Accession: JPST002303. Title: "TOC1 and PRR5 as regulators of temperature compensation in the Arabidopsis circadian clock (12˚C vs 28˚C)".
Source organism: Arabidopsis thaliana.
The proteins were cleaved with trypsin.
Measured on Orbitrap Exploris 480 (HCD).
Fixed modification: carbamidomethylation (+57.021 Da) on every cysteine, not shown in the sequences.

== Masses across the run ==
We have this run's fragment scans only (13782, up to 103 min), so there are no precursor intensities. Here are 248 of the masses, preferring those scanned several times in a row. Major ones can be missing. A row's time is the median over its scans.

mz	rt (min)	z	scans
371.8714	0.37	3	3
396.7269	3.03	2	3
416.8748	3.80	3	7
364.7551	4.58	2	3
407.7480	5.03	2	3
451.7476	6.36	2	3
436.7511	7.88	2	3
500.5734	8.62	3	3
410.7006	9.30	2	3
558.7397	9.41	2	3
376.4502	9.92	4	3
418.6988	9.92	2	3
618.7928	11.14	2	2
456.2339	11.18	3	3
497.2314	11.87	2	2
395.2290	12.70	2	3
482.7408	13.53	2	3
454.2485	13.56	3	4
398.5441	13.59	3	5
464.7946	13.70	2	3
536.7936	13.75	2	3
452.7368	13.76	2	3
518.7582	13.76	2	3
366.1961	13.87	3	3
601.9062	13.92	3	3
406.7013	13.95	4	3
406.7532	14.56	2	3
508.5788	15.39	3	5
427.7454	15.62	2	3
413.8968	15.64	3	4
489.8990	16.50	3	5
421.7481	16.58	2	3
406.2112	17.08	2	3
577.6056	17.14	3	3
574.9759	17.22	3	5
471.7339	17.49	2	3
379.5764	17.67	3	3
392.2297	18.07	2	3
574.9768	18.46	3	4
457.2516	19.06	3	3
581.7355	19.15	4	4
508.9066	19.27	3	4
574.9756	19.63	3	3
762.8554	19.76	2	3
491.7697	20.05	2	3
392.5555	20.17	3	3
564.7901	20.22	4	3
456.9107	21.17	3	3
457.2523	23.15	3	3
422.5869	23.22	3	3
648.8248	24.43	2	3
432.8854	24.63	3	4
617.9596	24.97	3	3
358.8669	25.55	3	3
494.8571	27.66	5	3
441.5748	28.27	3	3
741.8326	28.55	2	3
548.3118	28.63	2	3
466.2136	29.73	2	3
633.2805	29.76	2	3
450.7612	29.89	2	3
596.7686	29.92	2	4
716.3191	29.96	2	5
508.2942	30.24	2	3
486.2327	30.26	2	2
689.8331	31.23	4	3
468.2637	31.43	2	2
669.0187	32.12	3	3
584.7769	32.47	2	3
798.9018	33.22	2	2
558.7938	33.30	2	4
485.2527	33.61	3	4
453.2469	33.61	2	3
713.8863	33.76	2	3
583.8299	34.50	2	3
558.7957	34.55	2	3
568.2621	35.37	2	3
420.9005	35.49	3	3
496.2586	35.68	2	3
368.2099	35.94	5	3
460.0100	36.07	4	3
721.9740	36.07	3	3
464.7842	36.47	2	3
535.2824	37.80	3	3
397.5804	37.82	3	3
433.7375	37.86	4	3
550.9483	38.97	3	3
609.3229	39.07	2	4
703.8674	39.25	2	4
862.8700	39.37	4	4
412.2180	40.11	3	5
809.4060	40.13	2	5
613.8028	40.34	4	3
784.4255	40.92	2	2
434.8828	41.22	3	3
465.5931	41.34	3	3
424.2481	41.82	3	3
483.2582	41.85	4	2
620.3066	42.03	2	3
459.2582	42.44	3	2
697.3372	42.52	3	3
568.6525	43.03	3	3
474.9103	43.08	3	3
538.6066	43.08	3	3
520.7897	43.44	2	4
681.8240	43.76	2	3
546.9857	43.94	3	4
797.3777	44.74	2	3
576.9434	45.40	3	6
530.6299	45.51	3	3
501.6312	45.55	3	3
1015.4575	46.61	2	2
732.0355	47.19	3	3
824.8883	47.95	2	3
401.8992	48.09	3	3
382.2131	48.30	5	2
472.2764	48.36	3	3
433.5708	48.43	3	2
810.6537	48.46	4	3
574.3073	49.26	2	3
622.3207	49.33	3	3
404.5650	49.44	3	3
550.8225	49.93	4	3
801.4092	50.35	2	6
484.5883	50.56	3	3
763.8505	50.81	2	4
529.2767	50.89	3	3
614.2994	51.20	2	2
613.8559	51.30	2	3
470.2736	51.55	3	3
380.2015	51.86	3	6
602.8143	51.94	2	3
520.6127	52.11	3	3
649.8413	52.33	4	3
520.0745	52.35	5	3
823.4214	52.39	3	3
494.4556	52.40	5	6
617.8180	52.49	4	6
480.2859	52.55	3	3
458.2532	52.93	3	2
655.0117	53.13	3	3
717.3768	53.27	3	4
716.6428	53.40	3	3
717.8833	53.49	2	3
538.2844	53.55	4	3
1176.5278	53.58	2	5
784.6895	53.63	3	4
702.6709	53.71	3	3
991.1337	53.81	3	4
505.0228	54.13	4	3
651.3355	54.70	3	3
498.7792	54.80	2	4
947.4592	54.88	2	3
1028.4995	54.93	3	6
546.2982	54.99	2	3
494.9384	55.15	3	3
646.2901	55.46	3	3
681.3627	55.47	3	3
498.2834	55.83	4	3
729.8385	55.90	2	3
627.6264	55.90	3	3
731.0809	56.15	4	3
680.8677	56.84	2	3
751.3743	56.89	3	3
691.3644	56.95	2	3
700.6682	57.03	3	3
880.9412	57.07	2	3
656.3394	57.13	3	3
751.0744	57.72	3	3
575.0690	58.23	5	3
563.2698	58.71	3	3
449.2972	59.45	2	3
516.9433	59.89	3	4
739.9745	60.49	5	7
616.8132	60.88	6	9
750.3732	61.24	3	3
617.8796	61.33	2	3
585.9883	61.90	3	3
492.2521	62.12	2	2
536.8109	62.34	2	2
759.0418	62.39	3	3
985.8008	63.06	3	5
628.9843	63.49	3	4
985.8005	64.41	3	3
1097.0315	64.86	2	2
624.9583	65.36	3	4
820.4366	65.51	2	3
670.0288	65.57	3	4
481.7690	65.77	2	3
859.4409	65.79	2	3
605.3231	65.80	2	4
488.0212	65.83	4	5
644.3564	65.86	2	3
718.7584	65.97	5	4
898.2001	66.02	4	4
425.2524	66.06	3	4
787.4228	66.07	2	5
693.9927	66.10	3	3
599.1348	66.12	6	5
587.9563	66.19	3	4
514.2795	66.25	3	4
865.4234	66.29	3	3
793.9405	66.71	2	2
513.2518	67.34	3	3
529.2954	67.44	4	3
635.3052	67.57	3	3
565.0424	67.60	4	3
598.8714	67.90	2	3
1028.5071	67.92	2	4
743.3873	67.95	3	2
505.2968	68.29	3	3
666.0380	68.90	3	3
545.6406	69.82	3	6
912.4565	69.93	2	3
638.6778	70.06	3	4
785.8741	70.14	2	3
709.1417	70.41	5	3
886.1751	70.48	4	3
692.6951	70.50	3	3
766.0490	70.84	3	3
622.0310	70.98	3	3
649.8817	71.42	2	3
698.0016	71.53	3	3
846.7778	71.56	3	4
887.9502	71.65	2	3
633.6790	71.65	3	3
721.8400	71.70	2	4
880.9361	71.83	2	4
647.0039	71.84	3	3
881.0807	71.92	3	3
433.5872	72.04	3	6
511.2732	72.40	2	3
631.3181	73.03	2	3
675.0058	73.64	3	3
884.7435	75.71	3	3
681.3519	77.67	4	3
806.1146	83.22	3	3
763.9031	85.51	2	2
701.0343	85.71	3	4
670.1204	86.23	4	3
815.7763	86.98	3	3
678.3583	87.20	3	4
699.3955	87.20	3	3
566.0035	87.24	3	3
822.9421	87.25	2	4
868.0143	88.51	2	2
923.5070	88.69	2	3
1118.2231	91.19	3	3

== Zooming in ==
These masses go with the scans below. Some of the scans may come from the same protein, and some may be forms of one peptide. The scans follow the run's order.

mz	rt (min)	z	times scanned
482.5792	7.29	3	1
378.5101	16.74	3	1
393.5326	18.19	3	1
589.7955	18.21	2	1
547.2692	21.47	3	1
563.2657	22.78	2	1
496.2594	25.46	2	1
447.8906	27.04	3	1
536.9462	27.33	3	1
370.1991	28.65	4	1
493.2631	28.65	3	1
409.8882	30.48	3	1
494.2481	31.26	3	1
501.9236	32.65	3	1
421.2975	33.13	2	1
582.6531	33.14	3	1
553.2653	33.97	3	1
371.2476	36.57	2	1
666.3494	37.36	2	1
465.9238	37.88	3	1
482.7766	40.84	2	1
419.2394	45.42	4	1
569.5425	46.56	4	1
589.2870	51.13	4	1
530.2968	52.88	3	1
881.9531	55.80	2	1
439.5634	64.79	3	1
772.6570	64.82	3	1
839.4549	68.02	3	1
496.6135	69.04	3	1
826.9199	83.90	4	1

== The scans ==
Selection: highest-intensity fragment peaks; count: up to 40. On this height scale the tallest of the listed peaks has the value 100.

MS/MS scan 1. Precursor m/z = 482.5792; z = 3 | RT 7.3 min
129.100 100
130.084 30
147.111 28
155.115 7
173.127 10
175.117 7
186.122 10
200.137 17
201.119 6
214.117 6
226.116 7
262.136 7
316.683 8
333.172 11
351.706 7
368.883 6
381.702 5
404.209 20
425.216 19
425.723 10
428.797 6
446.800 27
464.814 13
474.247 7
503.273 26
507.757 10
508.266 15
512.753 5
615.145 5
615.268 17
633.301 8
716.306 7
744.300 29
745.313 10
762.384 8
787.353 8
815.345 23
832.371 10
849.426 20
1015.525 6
Hits:
1) ERAEEEAKVAADK - near certain
Assignments: {"y1-H2O": 129.100, "y1-NH3": 130.084, "y1": 147.111, "y2": 262.136, "y3": 333.172, "y7++": 351.706, "y4": 404.209, "y5": 503.273, "b9-H2O++": 512.753, "b5": 615.268, "a6": 716.306, "b6": 744.300, "a7": 787.353, "b7": 815.345}

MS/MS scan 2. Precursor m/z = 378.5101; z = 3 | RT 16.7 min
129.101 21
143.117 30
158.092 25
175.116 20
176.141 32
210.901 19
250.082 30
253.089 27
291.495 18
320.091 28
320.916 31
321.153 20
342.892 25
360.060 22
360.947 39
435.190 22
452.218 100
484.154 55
Hits:
1) DHACVVGGYR - very likely
Assignments: {"y1-NH3": 158.092, "y1": 175.116, "b2": 253.089, "y2-NH3": 321.153, "y4-NH3": 435.190, "y4": 452.218, "b4": 484.154}

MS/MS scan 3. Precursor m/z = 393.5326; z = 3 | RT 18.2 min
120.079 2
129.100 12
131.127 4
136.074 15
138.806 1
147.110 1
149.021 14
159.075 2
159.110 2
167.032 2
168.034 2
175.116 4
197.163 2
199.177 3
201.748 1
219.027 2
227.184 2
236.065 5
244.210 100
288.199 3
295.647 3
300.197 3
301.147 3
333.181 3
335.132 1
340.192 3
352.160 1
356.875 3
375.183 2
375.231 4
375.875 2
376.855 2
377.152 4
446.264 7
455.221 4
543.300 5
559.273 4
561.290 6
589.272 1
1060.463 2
Hits:
1) GKDPGYDASLR - near certain
Assignments: {"imm Y": 136.074, "y1": 175.116, "y2": 288.199, "b3": 301.147, "y3": 375.231, "y4": 446.264, "b5": 455.221, "y5": 561.290}

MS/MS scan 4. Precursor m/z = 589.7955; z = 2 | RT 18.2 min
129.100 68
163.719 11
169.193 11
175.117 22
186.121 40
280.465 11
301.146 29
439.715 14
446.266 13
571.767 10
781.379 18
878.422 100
The same neutral mass as scan 3, in a different charge state and at about the same time. The peaks in common include that scan's b3, y1 and y4.
Hits:
1) GKDPGYDASLR - near certain
Assignments: {"y1": 175.117, "b2": 186.121, "b3": 301.146, "y8++": 439.715, "y4": 446.266, "y7": 781.379, "y8": 878.422}

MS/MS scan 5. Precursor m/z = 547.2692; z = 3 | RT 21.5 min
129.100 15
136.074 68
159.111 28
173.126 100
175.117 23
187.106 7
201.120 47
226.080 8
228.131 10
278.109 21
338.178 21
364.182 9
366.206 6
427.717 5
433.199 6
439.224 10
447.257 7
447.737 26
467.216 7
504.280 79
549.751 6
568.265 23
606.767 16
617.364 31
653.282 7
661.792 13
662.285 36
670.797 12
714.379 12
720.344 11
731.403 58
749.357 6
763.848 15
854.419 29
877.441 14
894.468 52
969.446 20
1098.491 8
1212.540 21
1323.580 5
Hits:
1) ISVQNEDGTKTEYR - near certain
Assignments: {"imm Y": 136.074, "internal SV-CO": 159.111, "a2": 173.126, "y1": 175.117, "internal SV": 187.106, "b2": 201.120, "internal VQ": 228.131, "y2": 338.178, "y7++": 427.717, "y3": 467.216, "y9++": 549.751, "y4": 568.265, "y10++": 606.767, "y11-H2O++": 661.792, "y11-NH3++": 662.285, "y11++": 670.797, "y13++": 763.848, "y7": 854.419, "y8": 969.446, "y9": 1098.491, "y10": 1212.540, "y11-NH3": 1323.580}
Apparently also in the isolation window: SLYNLGGSKR (2+), giving b3 364.182, y5 504.280, y6 617.364, y7 731.403, y8 894.468

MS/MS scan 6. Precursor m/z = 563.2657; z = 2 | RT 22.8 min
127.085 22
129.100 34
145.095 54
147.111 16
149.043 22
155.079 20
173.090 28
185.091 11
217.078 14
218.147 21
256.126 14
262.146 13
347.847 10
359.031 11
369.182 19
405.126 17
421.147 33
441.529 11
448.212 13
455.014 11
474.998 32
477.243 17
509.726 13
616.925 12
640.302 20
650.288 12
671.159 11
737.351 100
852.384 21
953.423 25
Hits:
1) ATTDPYCVAK - near certain
Assignments: {"y1-H2O": 129.100, "a2": 145.095, "y1": 147.111, "b2-H2O": 155.079, "b2": 173.090, "internal TD": 217.078, "y2": 218.147, "b3-H2O": 256.126, "y6++": 369.182, "internal PYC": 421.147, "y4": 477.243, "y5": 640.302, "y6": 737.351, "y7": 852.384, "y8": 953.423}

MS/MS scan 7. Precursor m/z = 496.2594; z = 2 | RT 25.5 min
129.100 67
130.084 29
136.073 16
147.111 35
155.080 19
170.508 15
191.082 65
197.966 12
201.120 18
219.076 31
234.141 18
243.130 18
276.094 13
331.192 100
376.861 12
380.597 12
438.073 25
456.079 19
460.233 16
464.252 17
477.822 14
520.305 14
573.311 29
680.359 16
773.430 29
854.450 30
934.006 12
Hits:
1) M[Oxidation]ASILEPSK - near certain
Assignments: {"y1-H2O": 129.100, "y1-NH3": 130.084, "y1": 147.111, "b2-CH4SO": 155.080, "a2": 191.082, "internal SI": 201.120, "b2": 219.076, "y2": 234.141, "internal LE": 243.130, "y3": 331.192, "y4": 460.233, "precursor-CH4SO++": 464.252, "y5": 573.311, "y7": 773.430}

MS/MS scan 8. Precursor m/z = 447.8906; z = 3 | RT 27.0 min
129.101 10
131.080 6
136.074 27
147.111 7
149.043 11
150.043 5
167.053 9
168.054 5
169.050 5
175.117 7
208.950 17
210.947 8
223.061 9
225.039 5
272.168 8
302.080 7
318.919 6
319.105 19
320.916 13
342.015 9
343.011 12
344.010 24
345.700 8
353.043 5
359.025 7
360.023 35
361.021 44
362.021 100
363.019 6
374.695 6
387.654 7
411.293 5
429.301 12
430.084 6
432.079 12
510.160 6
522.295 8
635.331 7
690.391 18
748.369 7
Hits:
1) ASTDNYPAHIPR - very likely
Assignments: {"a2": 131.080, "imm Y": 136.074, "y1": 175.117, "y2": 272.168, "y6++": 345.700, "y6": 690.391}

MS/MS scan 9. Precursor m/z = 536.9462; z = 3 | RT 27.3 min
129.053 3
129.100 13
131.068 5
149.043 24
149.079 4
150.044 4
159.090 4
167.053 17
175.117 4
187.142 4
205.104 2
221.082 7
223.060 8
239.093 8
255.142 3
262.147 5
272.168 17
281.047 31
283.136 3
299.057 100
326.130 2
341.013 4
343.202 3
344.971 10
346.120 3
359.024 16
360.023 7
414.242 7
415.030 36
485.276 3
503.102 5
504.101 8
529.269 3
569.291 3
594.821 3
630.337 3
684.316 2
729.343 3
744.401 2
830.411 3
Hits:
1) KIMTSTVDIKDDSR - toss-up
Assignments: {"y1": 175.117, "y2": 262.147, "y12++": 684.316, "b7-NH3": 744.401, "y7-H2O": 830.411}

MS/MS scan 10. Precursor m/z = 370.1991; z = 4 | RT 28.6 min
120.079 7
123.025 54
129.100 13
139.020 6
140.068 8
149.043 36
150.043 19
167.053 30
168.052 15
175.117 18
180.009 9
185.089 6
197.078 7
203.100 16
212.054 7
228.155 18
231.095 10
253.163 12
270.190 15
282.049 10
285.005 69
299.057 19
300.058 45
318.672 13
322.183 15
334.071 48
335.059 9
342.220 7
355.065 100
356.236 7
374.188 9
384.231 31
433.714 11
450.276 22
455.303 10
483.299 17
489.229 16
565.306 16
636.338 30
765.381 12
Hits:
1) LRNVETEADKFR - near certain
Assignments: {"imm F": 120.079, "y1": 175.117, "b2-NH3": 253.163, "b2": 270.190, "y5++": 318.672, "y2": 322.183, "a3": 356.236, "y6-H2O++": 374.188, "b3": 384.231, "y7++": 433.714, "y3": 450.276, "a4": 455.303, "b4": 483.299, "y8-H2O++": 489.229, "y4": 565.306, "y5": 636.338, "y6": 765.381}

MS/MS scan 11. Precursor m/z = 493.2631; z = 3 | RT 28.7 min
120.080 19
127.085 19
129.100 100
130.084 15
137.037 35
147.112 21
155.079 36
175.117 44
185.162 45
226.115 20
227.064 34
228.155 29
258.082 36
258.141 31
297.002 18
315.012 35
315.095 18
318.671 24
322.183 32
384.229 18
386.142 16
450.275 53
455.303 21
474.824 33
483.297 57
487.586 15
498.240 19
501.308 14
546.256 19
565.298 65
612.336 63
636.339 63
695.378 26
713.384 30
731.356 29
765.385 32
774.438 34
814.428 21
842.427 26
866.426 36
The same neutral mass as scan 10, at another charge and at about the same time. The peaks in common include scan 10's b4, y1, y2, y3, y4, y5, y5++ and y6.
Hits:
1) LRNVETEADKFR - near certain
Assignments: {"imm F": 120.080, "b2-NH3++": 127.085, "y1": 175.117, "y5++": 318.671, "y2": 322.183, "b3": 384.229, "y3": 450.275, "a4": 455.303, "b4": 483.297, "precursor-NH3+++": 487.586, "y8++": 498.240, "y4": 565.298, "b5": 612.336, "y5": 636.339, "b6-H2O": 695.378, "b6": 713.384, "y6": 765.385, "a7": 814.428, "b7": 842.427, "y7": 866.426}

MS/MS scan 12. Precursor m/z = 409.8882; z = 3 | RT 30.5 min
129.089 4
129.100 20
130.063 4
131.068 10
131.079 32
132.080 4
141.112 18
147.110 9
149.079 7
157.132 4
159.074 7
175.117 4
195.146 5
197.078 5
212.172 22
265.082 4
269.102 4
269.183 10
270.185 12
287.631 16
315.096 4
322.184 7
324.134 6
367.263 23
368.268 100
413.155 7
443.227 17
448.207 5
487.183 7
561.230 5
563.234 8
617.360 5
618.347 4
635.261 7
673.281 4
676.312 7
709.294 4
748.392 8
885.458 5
Hits:
1) SAALHMTINAAK - very likely
Assignments: {"y1-H2O": 129.100, "a2": 131.079, "y1": 147.110, "b2": 159.074, "y8++": 443.227, "y6": 617.360, "y7": 748.392, "y8": 885.458}

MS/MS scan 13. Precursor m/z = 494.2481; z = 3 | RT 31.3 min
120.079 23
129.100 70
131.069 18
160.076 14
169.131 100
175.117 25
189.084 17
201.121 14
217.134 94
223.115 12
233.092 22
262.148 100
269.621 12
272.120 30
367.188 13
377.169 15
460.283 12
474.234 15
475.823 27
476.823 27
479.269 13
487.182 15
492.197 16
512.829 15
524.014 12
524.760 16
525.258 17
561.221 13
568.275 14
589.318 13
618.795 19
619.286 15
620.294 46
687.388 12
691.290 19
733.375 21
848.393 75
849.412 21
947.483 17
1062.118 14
Hits:
1) IMTSTVDIKDDSR - near certain
Assignments: {"y1": 175.117, "a2": 217.134, "y2": 262.148, "y6++": 367.188, "y3": 377.169, "y8++": 474.234, "y4": 492.197, "y9++": 524.760, "y9++ iso1": 525.258, "y10++": 568.275, "y11++": 618.795, "y5": 620.294, "y6": 733.375, "y7": 848.393, "y8": 947.483}

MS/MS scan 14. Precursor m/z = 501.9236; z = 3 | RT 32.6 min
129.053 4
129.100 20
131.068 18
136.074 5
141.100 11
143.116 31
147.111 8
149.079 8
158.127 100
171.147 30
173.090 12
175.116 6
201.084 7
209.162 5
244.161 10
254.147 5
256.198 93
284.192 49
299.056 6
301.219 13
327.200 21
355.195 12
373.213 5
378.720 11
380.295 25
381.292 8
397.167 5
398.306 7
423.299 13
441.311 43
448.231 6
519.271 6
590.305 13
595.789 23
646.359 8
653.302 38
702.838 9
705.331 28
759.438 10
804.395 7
Hits:
1) VVDSMTDNLRPTR - very likely
Assignments: {"a2": 171.147, "y1": 175.116, "y3": 373.213, "y6++": 378.720, "y10++": 595.789, "y11++": 653.302, "y12++": 702.838}

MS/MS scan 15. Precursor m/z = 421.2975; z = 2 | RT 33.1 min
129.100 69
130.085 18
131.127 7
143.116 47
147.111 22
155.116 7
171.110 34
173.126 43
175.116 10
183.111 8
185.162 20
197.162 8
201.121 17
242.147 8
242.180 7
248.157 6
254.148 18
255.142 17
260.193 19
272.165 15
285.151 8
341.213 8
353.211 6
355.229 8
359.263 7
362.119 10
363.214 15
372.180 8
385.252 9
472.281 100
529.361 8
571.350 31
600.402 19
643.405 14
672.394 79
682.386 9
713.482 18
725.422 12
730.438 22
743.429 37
Hits:
1) KLAGLVLK - very likely
Assignments: {"y1-H2O": 129.100, "y1-NH3": 130.085, "y1": 147.111, "b2": 242.180, "y2": 260.193, "b4-NH3": 353.211, "y3": 359.263, "y5": 529.361, "y6": 600.402, "y7": 713.482}

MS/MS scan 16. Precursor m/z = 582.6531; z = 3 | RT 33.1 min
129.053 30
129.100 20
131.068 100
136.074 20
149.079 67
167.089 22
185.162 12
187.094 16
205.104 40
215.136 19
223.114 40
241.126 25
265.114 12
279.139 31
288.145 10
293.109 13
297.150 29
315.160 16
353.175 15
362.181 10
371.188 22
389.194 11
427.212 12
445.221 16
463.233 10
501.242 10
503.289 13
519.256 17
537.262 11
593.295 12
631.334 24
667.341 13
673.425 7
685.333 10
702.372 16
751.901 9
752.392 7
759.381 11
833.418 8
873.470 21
Hits:
1) ELVAASEDEKKAVLSR picked at isotope +1 - long shot
2) VGVMNRLRNLDAYPK - long shot
Different peptides fit this precursor.
Assignments, assuming the first: {"a2": 215.136, "y11++": 631.334, "y6": 673.425, "y13++": 702.372, "y14++": 751.901}

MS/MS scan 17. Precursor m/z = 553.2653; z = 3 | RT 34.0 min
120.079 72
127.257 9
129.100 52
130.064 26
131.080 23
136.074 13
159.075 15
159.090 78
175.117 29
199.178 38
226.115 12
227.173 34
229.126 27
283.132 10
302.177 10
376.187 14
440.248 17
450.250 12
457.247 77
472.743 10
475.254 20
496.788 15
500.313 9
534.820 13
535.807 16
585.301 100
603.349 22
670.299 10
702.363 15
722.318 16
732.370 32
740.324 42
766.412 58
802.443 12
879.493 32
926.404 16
Hits:
1) SASGHQTAWFGAPGQR - very likely
Assignments: {"imm F": 120.079, "a2": 131.080, "b2": 159.075, "imm W": 159.090, "y1": 175.117, "internal GAP": 226.115, "y4++": 229.126, "y4": 457.247, "y6": 585.301, "b8-H2O": 722.318, "y7": 732.370, "b8": 740.324, "b9": 926.404}

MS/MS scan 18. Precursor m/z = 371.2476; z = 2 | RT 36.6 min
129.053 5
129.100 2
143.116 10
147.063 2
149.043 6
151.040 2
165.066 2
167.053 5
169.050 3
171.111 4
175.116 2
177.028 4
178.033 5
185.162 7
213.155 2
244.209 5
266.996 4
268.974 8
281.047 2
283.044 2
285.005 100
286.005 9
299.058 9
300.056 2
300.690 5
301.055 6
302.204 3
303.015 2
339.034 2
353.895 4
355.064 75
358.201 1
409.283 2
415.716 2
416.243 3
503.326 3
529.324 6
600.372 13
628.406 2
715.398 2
Hits:
1) LVNLGIL - very likely
Assignments: {"a2": 185.162, "y3": 302.204, "y5": 529.324, "y6": 628.406}

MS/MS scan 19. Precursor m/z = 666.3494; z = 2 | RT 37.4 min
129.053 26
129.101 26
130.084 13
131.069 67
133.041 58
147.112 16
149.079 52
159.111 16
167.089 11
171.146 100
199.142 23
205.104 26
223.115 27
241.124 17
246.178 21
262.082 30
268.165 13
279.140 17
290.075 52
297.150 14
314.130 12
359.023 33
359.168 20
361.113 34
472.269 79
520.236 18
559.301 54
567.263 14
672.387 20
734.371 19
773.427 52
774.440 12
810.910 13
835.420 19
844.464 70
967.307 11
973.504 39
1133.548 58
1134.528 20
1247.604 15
Hits:
1) VVCEATLSPEVK - near certain
Assignments: {"y1-H2O": 129.101, "y1-NH3": 130.084, "imm C(cam)": 133.041, "y1": 147.112, "a2": 171.146, "b2": 199.142, "y2": 246.178, "internal CE-CO": 262.082, "internal CE": 290.075, "internal SPE": 314.130, "b3": 359.168, "internal CEA": 361.113, "y4": 472.269, "y5": 559.301, "y10++": 567.263, "y6": 672.387, "y7": 773.427, "y8": 844.464, "y9": 973.504, "y10": 1133.548}

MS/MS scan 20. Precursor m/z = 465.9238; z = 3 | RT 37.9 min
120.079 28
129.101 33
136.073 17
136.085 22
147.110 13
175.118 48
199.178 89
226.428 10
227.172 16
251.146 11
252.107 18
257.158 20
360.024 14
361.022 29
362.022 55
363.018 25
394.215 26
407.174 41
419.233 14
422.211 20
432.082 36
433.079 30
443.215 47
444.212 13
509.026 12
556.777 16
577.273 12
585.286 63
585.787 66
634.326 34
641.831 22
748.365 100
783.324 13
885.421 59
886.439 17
Hits:
1) LLGGGLHNSCIVR - near certain
Assignments: {"y1": 175.118, "a2": 199.178, "b2": 227.172, "internal LH": 251.146, "internal HN": 252.107, "y2-NH3": 257.158, "internal GLHN": 422.211, "y7++": 443.215, "y10++": 556.777, "y11++": 585.286, "y11++ iso1": 585.787, "y5": 634.326, "y12++": 641.831, "y6": 748.365, "y7": 885.421}

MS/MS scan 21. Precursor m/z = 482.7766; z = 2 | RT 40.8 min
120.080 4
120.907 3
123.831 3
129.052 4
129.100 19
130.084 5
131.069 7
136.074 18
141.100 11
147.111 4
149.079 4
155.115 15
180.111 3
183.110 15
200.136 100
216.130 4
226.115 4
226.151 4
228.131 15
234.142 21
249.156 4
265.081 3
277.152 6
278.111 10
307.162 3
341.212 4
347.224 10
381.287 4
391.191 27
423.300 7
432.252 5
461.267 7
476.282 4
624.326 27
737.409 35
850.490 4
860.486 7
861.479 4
Hits:
1) NILYNISK - near certain
Assignments: {"y1-H2O": 129.100, "y1-NH3": 130.084, "imm Y": 136.074, "y1": 147.111, "a2": 200.136, "y2-H2O": 216.130, "b2": 228.131, "y2": 234.142, "internal LY-CO": 249.156, "internal LY": 277.152, "internal YN": 278.111, "b3": 341.212, "y3": 347.224, "internal LYN": 391.191, "y4": 461.267, "y5": 624.326, "y6": 737.409, "y7": 850.490}

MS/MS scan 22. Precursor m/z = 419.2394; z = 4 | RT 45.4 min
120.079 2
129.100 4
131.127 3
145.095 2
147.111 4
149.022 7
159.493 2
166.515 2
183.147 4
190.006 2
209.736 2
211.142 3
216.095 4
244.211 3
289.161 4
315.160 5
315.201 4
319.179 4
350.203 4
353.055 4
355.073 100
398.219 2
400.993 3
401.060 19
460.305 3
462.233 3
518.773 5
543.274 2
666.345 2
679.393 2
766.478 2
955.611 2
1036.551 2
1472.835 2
Hits:
1) TNVIPIIEDARHPAK - very likely
Assignments: {"y1-H2O": 129.100, "y1": 147.111, "b2": 216.095, "b3": 315.160, "y3": 315.201, "y8++": 462.233, "y9++": 518.773, "y6": 679.393, "y9": 1036.551}

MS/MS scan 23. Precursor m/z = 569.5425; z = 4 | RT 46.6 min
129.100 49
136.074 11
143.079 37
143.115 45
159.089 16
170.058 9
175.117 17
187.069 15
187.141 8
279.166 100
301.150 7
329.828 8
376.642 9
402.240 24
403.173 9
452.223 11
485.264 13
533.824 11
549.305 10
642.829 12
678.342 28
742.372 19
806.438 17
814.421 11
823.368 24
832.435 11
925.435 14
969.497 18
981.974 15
Hits:
1) AAGILDNHAEGEKYKENFLR - very likely
Assignments: {"imm Y": 136.074, "b2": 143.079, "y1": 175.117, "y7++": 485.264, "y4": 549.305, "y5": 678.342, "y12++": 742.372, "y6": 806.438, "y15++": 925.435, "y7": 969.497, "y16++": 981.974}

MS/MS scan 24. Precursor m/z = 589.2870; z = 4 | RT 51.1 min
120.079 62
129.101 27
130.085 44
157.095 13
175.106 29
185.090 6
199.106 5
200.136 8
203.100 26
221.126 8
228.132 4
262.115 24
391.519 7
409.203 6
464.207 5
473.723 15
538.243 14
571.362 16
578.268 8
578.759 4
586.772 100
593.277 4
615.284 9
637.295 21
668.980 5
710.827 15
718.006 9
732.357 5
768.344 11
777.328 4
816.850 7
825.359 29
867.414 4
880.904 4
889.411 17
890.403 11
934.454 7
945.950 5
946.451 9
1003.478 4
Hits:
1) TTFNIKNDFTPEEEEEVRR - near certain
Assignments: {"imm F": 120.079, "a2": 175.106, "b2-H2O": 185.090, "internal TP": 199.106, "internal NI-CO": 200.136, "b2": 203.100, "internal NI": 228.132, "internal FN": 262.115, "y9+++": 391.519, "y6++": 409.203, "b4": 464.207, "y7++": 473.723, "y8++": 538.243, "y9-NH3++": 578.268, "y9++": 586.772, "y14+++": 593.277, "y10++": 637.295, "y16+++": 668.980, "y11++": 710.827, "y17+++": 718.006, "y12++": 768.344, "y13-NH3++": 816.850, "y13++": 825.359, "y14-NH3++": 880.904, "y14++": 889.411, "b8": 934.454, "y15++": 945.950, "y7": 946.451}

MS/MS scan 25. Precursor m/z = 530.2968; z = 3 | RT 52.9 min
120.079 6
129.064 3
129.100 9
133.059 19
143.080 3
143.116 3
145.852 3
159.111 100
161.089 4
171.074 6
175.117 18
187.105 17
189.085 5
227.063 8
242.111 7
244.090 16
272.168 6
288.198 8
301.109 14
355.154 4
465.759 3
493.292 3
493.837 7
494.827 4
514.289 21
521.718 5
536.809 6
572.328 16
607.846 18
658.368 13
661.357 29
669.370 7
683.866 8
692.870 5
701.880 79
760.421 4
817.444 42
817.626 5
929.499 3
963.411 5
Hits:
1) SVSTAASSLVQNLRR - near certain
Assignments: {"internal AA": 143.080, "a2": 159.111, "internal ST-CO": 161.089, "internal ST-H2O": 171.074, "y1": 175.117, "b2": 187.105, "internal ST": 189.085, "y8++": 493.292, "y9++": 536.809, "y10++": 572.328, "y11++": 607.846, "y12++": 658.368, "y5-NH3": 669.370, "y13-H2O++": 692.870, "y13++": 701.880}
Apparently also in the isolation window: DQGVFPEIR (2+), giving b2 244.090, y2 288.198, b3 301.109, y4 514.289, y5 661.357, y6 760.421, y7 817.444

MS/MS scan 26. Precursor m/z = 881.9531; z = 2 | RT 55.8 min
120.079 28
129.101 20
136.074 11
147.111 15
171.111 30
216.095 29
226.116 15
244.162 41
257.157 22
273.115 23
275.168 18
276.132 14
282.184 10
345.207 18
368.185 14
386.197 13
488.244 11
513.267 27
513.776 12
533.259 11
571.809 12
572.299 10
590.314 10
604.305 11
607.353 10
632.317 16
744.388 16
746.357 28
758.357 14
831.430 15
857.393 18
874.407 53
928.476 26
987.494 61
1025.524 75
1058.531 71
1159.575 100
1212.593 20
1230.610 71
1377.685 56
Hits:
1) LGSQFATAIQNASETPK - near certain
Assignments: {"imm F": 120.079, "y1-H2O": 129.101, "y1": 147.111, "b2": 171.111, "internal SQ": 216.095, "y2": 244.162, "internal GSQ": 273.115, "internal QF": 276.132, "y3": 345.207, "b4-H2O": 368.185, "b4": 386.197, "b5": 533.259, "b6": 604.305, "y6": 632.317, "y7": 746.357, "y8-NH3": 857.393, "y8": 874.407, "y9": 987.494, "y10": 1058.531, "y11": 1159.575, "y12-H2O": 1212.593, "y12": 1230.610, "y13": 1377.685}

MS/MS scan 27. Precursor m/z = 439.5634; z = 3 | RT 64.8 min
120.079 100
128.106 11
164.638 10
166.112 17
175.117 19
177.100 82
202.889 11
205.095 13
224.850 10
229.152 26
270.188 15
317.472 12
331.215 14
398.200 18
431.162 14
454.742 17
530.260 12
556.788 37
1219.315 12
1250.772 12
Hits:
1) GFGFITFTDRR - very likely
Assignments: {"imm F": 120.079, "y2++": 166.112, "y1": 175.117, "a2": 177.100, "b2": 205.095, "y2": 331.215, "y6++": 398.200, "y7++": 454.742, "y4-NH3": 530.260, "y9++": 556.788}

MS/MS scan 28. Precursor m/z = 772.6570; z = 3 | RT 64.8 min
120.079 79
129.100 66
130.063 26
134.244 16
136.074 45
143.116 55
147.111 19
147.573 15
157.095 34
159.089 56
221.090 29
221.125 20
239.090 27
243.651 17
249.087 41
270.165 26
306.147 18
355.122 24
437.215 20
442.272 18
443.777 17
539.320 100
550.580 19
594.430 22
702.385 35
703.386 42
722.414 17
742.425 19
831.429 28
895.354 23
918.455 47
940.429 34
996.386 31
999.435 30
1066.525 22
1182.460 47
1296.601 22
Hits: unknown

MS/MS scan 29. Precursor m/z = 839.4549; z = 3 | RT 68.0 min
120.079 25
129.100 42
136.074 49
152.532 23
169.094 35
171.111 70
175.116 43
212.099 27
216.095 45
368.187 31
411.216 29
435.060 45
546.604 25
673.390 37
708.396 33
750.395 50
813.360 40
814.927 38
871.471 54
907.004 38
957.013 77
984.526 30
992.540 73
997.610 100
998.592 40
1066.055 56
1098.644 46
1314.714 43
Against scan 26, this peptide measures about 753.45 Da heavier. The peaks in common include that scan's b2. Shifted by that mass: that scan's y2 to 997.610 (y9 here), y3 to 1098.644 (y10 here).
Hits:
1) LGSQFATAIQNASETPKVQVATVR - very likely
Assignments: {"imm F": 120.079, "b2": 171.111, "y1": 175.116, "internal SQ": 216.095, "b4-H2O": 368.187, "y6": 673.390, "y14++": 750.395, "y18++": 957.013, "y19++": 992.540, "y9": 997.610, "y20++": 1066.055, "y10": 1098.644, "y12": 1314.714}

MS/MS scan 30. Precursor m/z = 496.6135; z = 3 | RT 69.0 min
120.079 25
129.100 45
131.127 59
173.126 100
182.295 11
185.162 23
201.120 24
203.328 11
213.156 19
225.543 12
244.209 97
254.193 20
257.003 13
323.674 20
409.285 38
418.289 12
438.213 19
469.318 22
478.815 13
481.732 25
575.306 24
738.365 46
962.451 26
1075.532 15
Hits:
1) SLIVLSHYLETGR - very likely
Assignments: {"a2": 173.126, "b2": 201.120, "y7++": 438.213, "y8++": 481.732, "y5": 575.306, "y6": 738.365, "y8": 962.451, "y9": 1075.532}

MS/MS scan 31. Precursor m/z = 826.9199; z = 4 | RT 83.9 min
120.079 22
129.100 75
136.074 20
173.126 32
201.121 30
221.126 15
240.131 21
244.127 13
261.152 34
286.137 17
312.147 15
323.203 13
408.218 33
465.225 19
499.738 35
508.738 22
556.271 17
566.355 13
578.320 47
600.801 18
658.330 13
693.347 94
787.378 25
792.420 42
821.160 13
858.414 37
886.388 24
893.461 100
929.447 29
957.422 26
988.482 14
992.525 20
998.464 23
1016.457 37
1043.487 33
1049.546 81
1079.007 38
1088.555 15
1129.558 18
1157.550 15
Hits:
1) LSEKEAEAASLAEDAQQKADAVGVTVDGLFNK - near certain
Assignments: {"imm F": 120.079, "y1-H2O": 129.100, "a2": 173.126, "b2": 201.121, "y2-NH3": 244.127, "y2": 261.152, "internal DAV": 286.137, "b3-H2O": 312.147, "y3": 408.218, "b9++": 465.225, "b10-H2O++": 499.738, "b10++": 508.738, "b11-H2O++": 556.271, "y5": 578.320, "b12++": 600.801, "b6": 658.330, "y6": 693.347, "b7": 787.378, "y7": 792.420, "b8": 858.414, "y8": 893.461, "b9": 929.447, "y19++": 988.482, "y9": 992.525, "b10-H2O": 998.464, "b20++": 1043.487, "y10": 1049.546, "b21++": 1079.007, "b11": 1129.558}

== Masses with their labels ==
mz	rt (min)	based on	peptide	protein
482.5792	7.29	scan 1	ERAEEEAKVAADK	PTAC16
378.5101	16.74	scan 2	DHACVVGGYR	FIB2 (or a close relative)
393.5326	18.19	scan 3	GKDPGYDASLR	hypothetical protein (A0A7G2F1H0)
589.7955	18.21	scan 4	GKDPGYDASLR	hypothetical protein (A0A7G2F1H0)
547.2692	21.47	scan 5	ISVQNEDGTKTEYR	FIB2
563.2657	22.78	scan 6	ATTDPYCVAK	FTIP1
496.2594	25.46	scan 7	M[Oxidation]ASILEPSK	Pyruvate kinase (Q94KE3)
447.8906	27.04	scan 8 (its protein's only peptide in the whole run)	ASTDNYPAHIPR	hypothetical protein (A0A654EAV6) (rests on one peptide)
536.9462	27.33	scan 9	KIMTSTVDIKDDSR (uncertain)	IRP5, if the peptide is right
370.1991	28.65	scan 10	LRNVETEADKFR	atpF
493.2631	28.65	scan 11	LRNVETEADKFR	atpF
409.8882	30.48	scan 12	SAALHMTINAAK	CCT6A (or a close relative)
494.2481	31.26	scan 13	IMTSTVDIKDDSR	IRP5
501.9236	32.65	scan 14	VVDSMTDNLRPTR	Pyruvate kinase (Q94KE3)
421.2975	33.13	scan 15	KLAGLVLK	KPNB1
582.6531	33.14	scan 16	ELVAASEDEKKAVLSR picked at isotope +1 (only a guess)	-
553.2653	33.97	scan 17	SASGHQTAWFGAPGQR	At1g29350/F15D2_27 (Q8W0Z3)
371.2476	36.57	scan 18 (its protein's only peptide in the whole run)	LVNLGIL	Uncharacterized protein (Q0WLZ3) (rests on one peptide)
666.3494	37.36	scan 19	VVCEATLSPEVK	KPNB1
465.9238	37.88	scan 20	LLGGGLHNSCIVR	CCT8
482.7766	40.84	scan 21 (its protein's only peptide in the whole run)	NILYNISK	YMF19 (rests on one peptide)
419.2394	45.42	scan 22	TNVIPIIEDARHPAK	FIB2 (or a close relative)
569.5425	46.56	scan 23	AAGILDNHAEGEKYKENFLR	B12D protein (A0A178V7L9)
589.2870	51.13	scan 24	TTFNIKNDFTPEEEEEVRR	SKP1A
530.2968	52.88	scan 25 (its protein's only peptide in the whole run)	SVSTAASSLVQNLRR	F13G24.260 (rests on one peptide)
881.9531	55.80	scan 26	LGSQFATAIQNASETPK	PTAC16
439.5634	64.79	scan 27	GFGFITFTDRR	RZ1B
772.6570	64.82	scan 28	unlabelled	-
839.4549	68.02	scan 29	LGSQFATAIQNASETPKVQVATVR	PTAC16
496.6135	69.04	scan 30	SLIVLSHYLETGR	TIF3K1
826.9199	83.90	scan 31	LSEKEAEAASLAEDAQQKADAVGVTVDGLFNK	PTAC16

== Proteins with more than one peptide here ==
- Scans 1, 26, 29 and 31: 4 peptides of Protein PLASTID TRANSCRIPTIONALLY ACTIVE 16, chloroplastic (PTAC16, Q9STF2). These scans cover residues 356-368, 386-417 and 430-453 of its 510 residues.
- Scans 2, 5 and 22: 3 peptides of rRNA 2'-O-methyltransferase fibrillarin 2 (FIB2, Q94AH9). These scans cover residues 117-130, 203-217 and 300-309 of its 320 residues. 2 of the peptides could also come from a close relative.
- Scans 7 and 14: 2 peptides of Pyruvate kinase (At3g52990, Q94KE3). These scans cover residues 14-22 and 315-327 of its 527 residues.
- Scans 15 and 19: 2 peptides of Importin subunit beta-1 (KPNB1, Q9FJD4). These scans cover residues 57-64 and 223-234 of its 870 residues.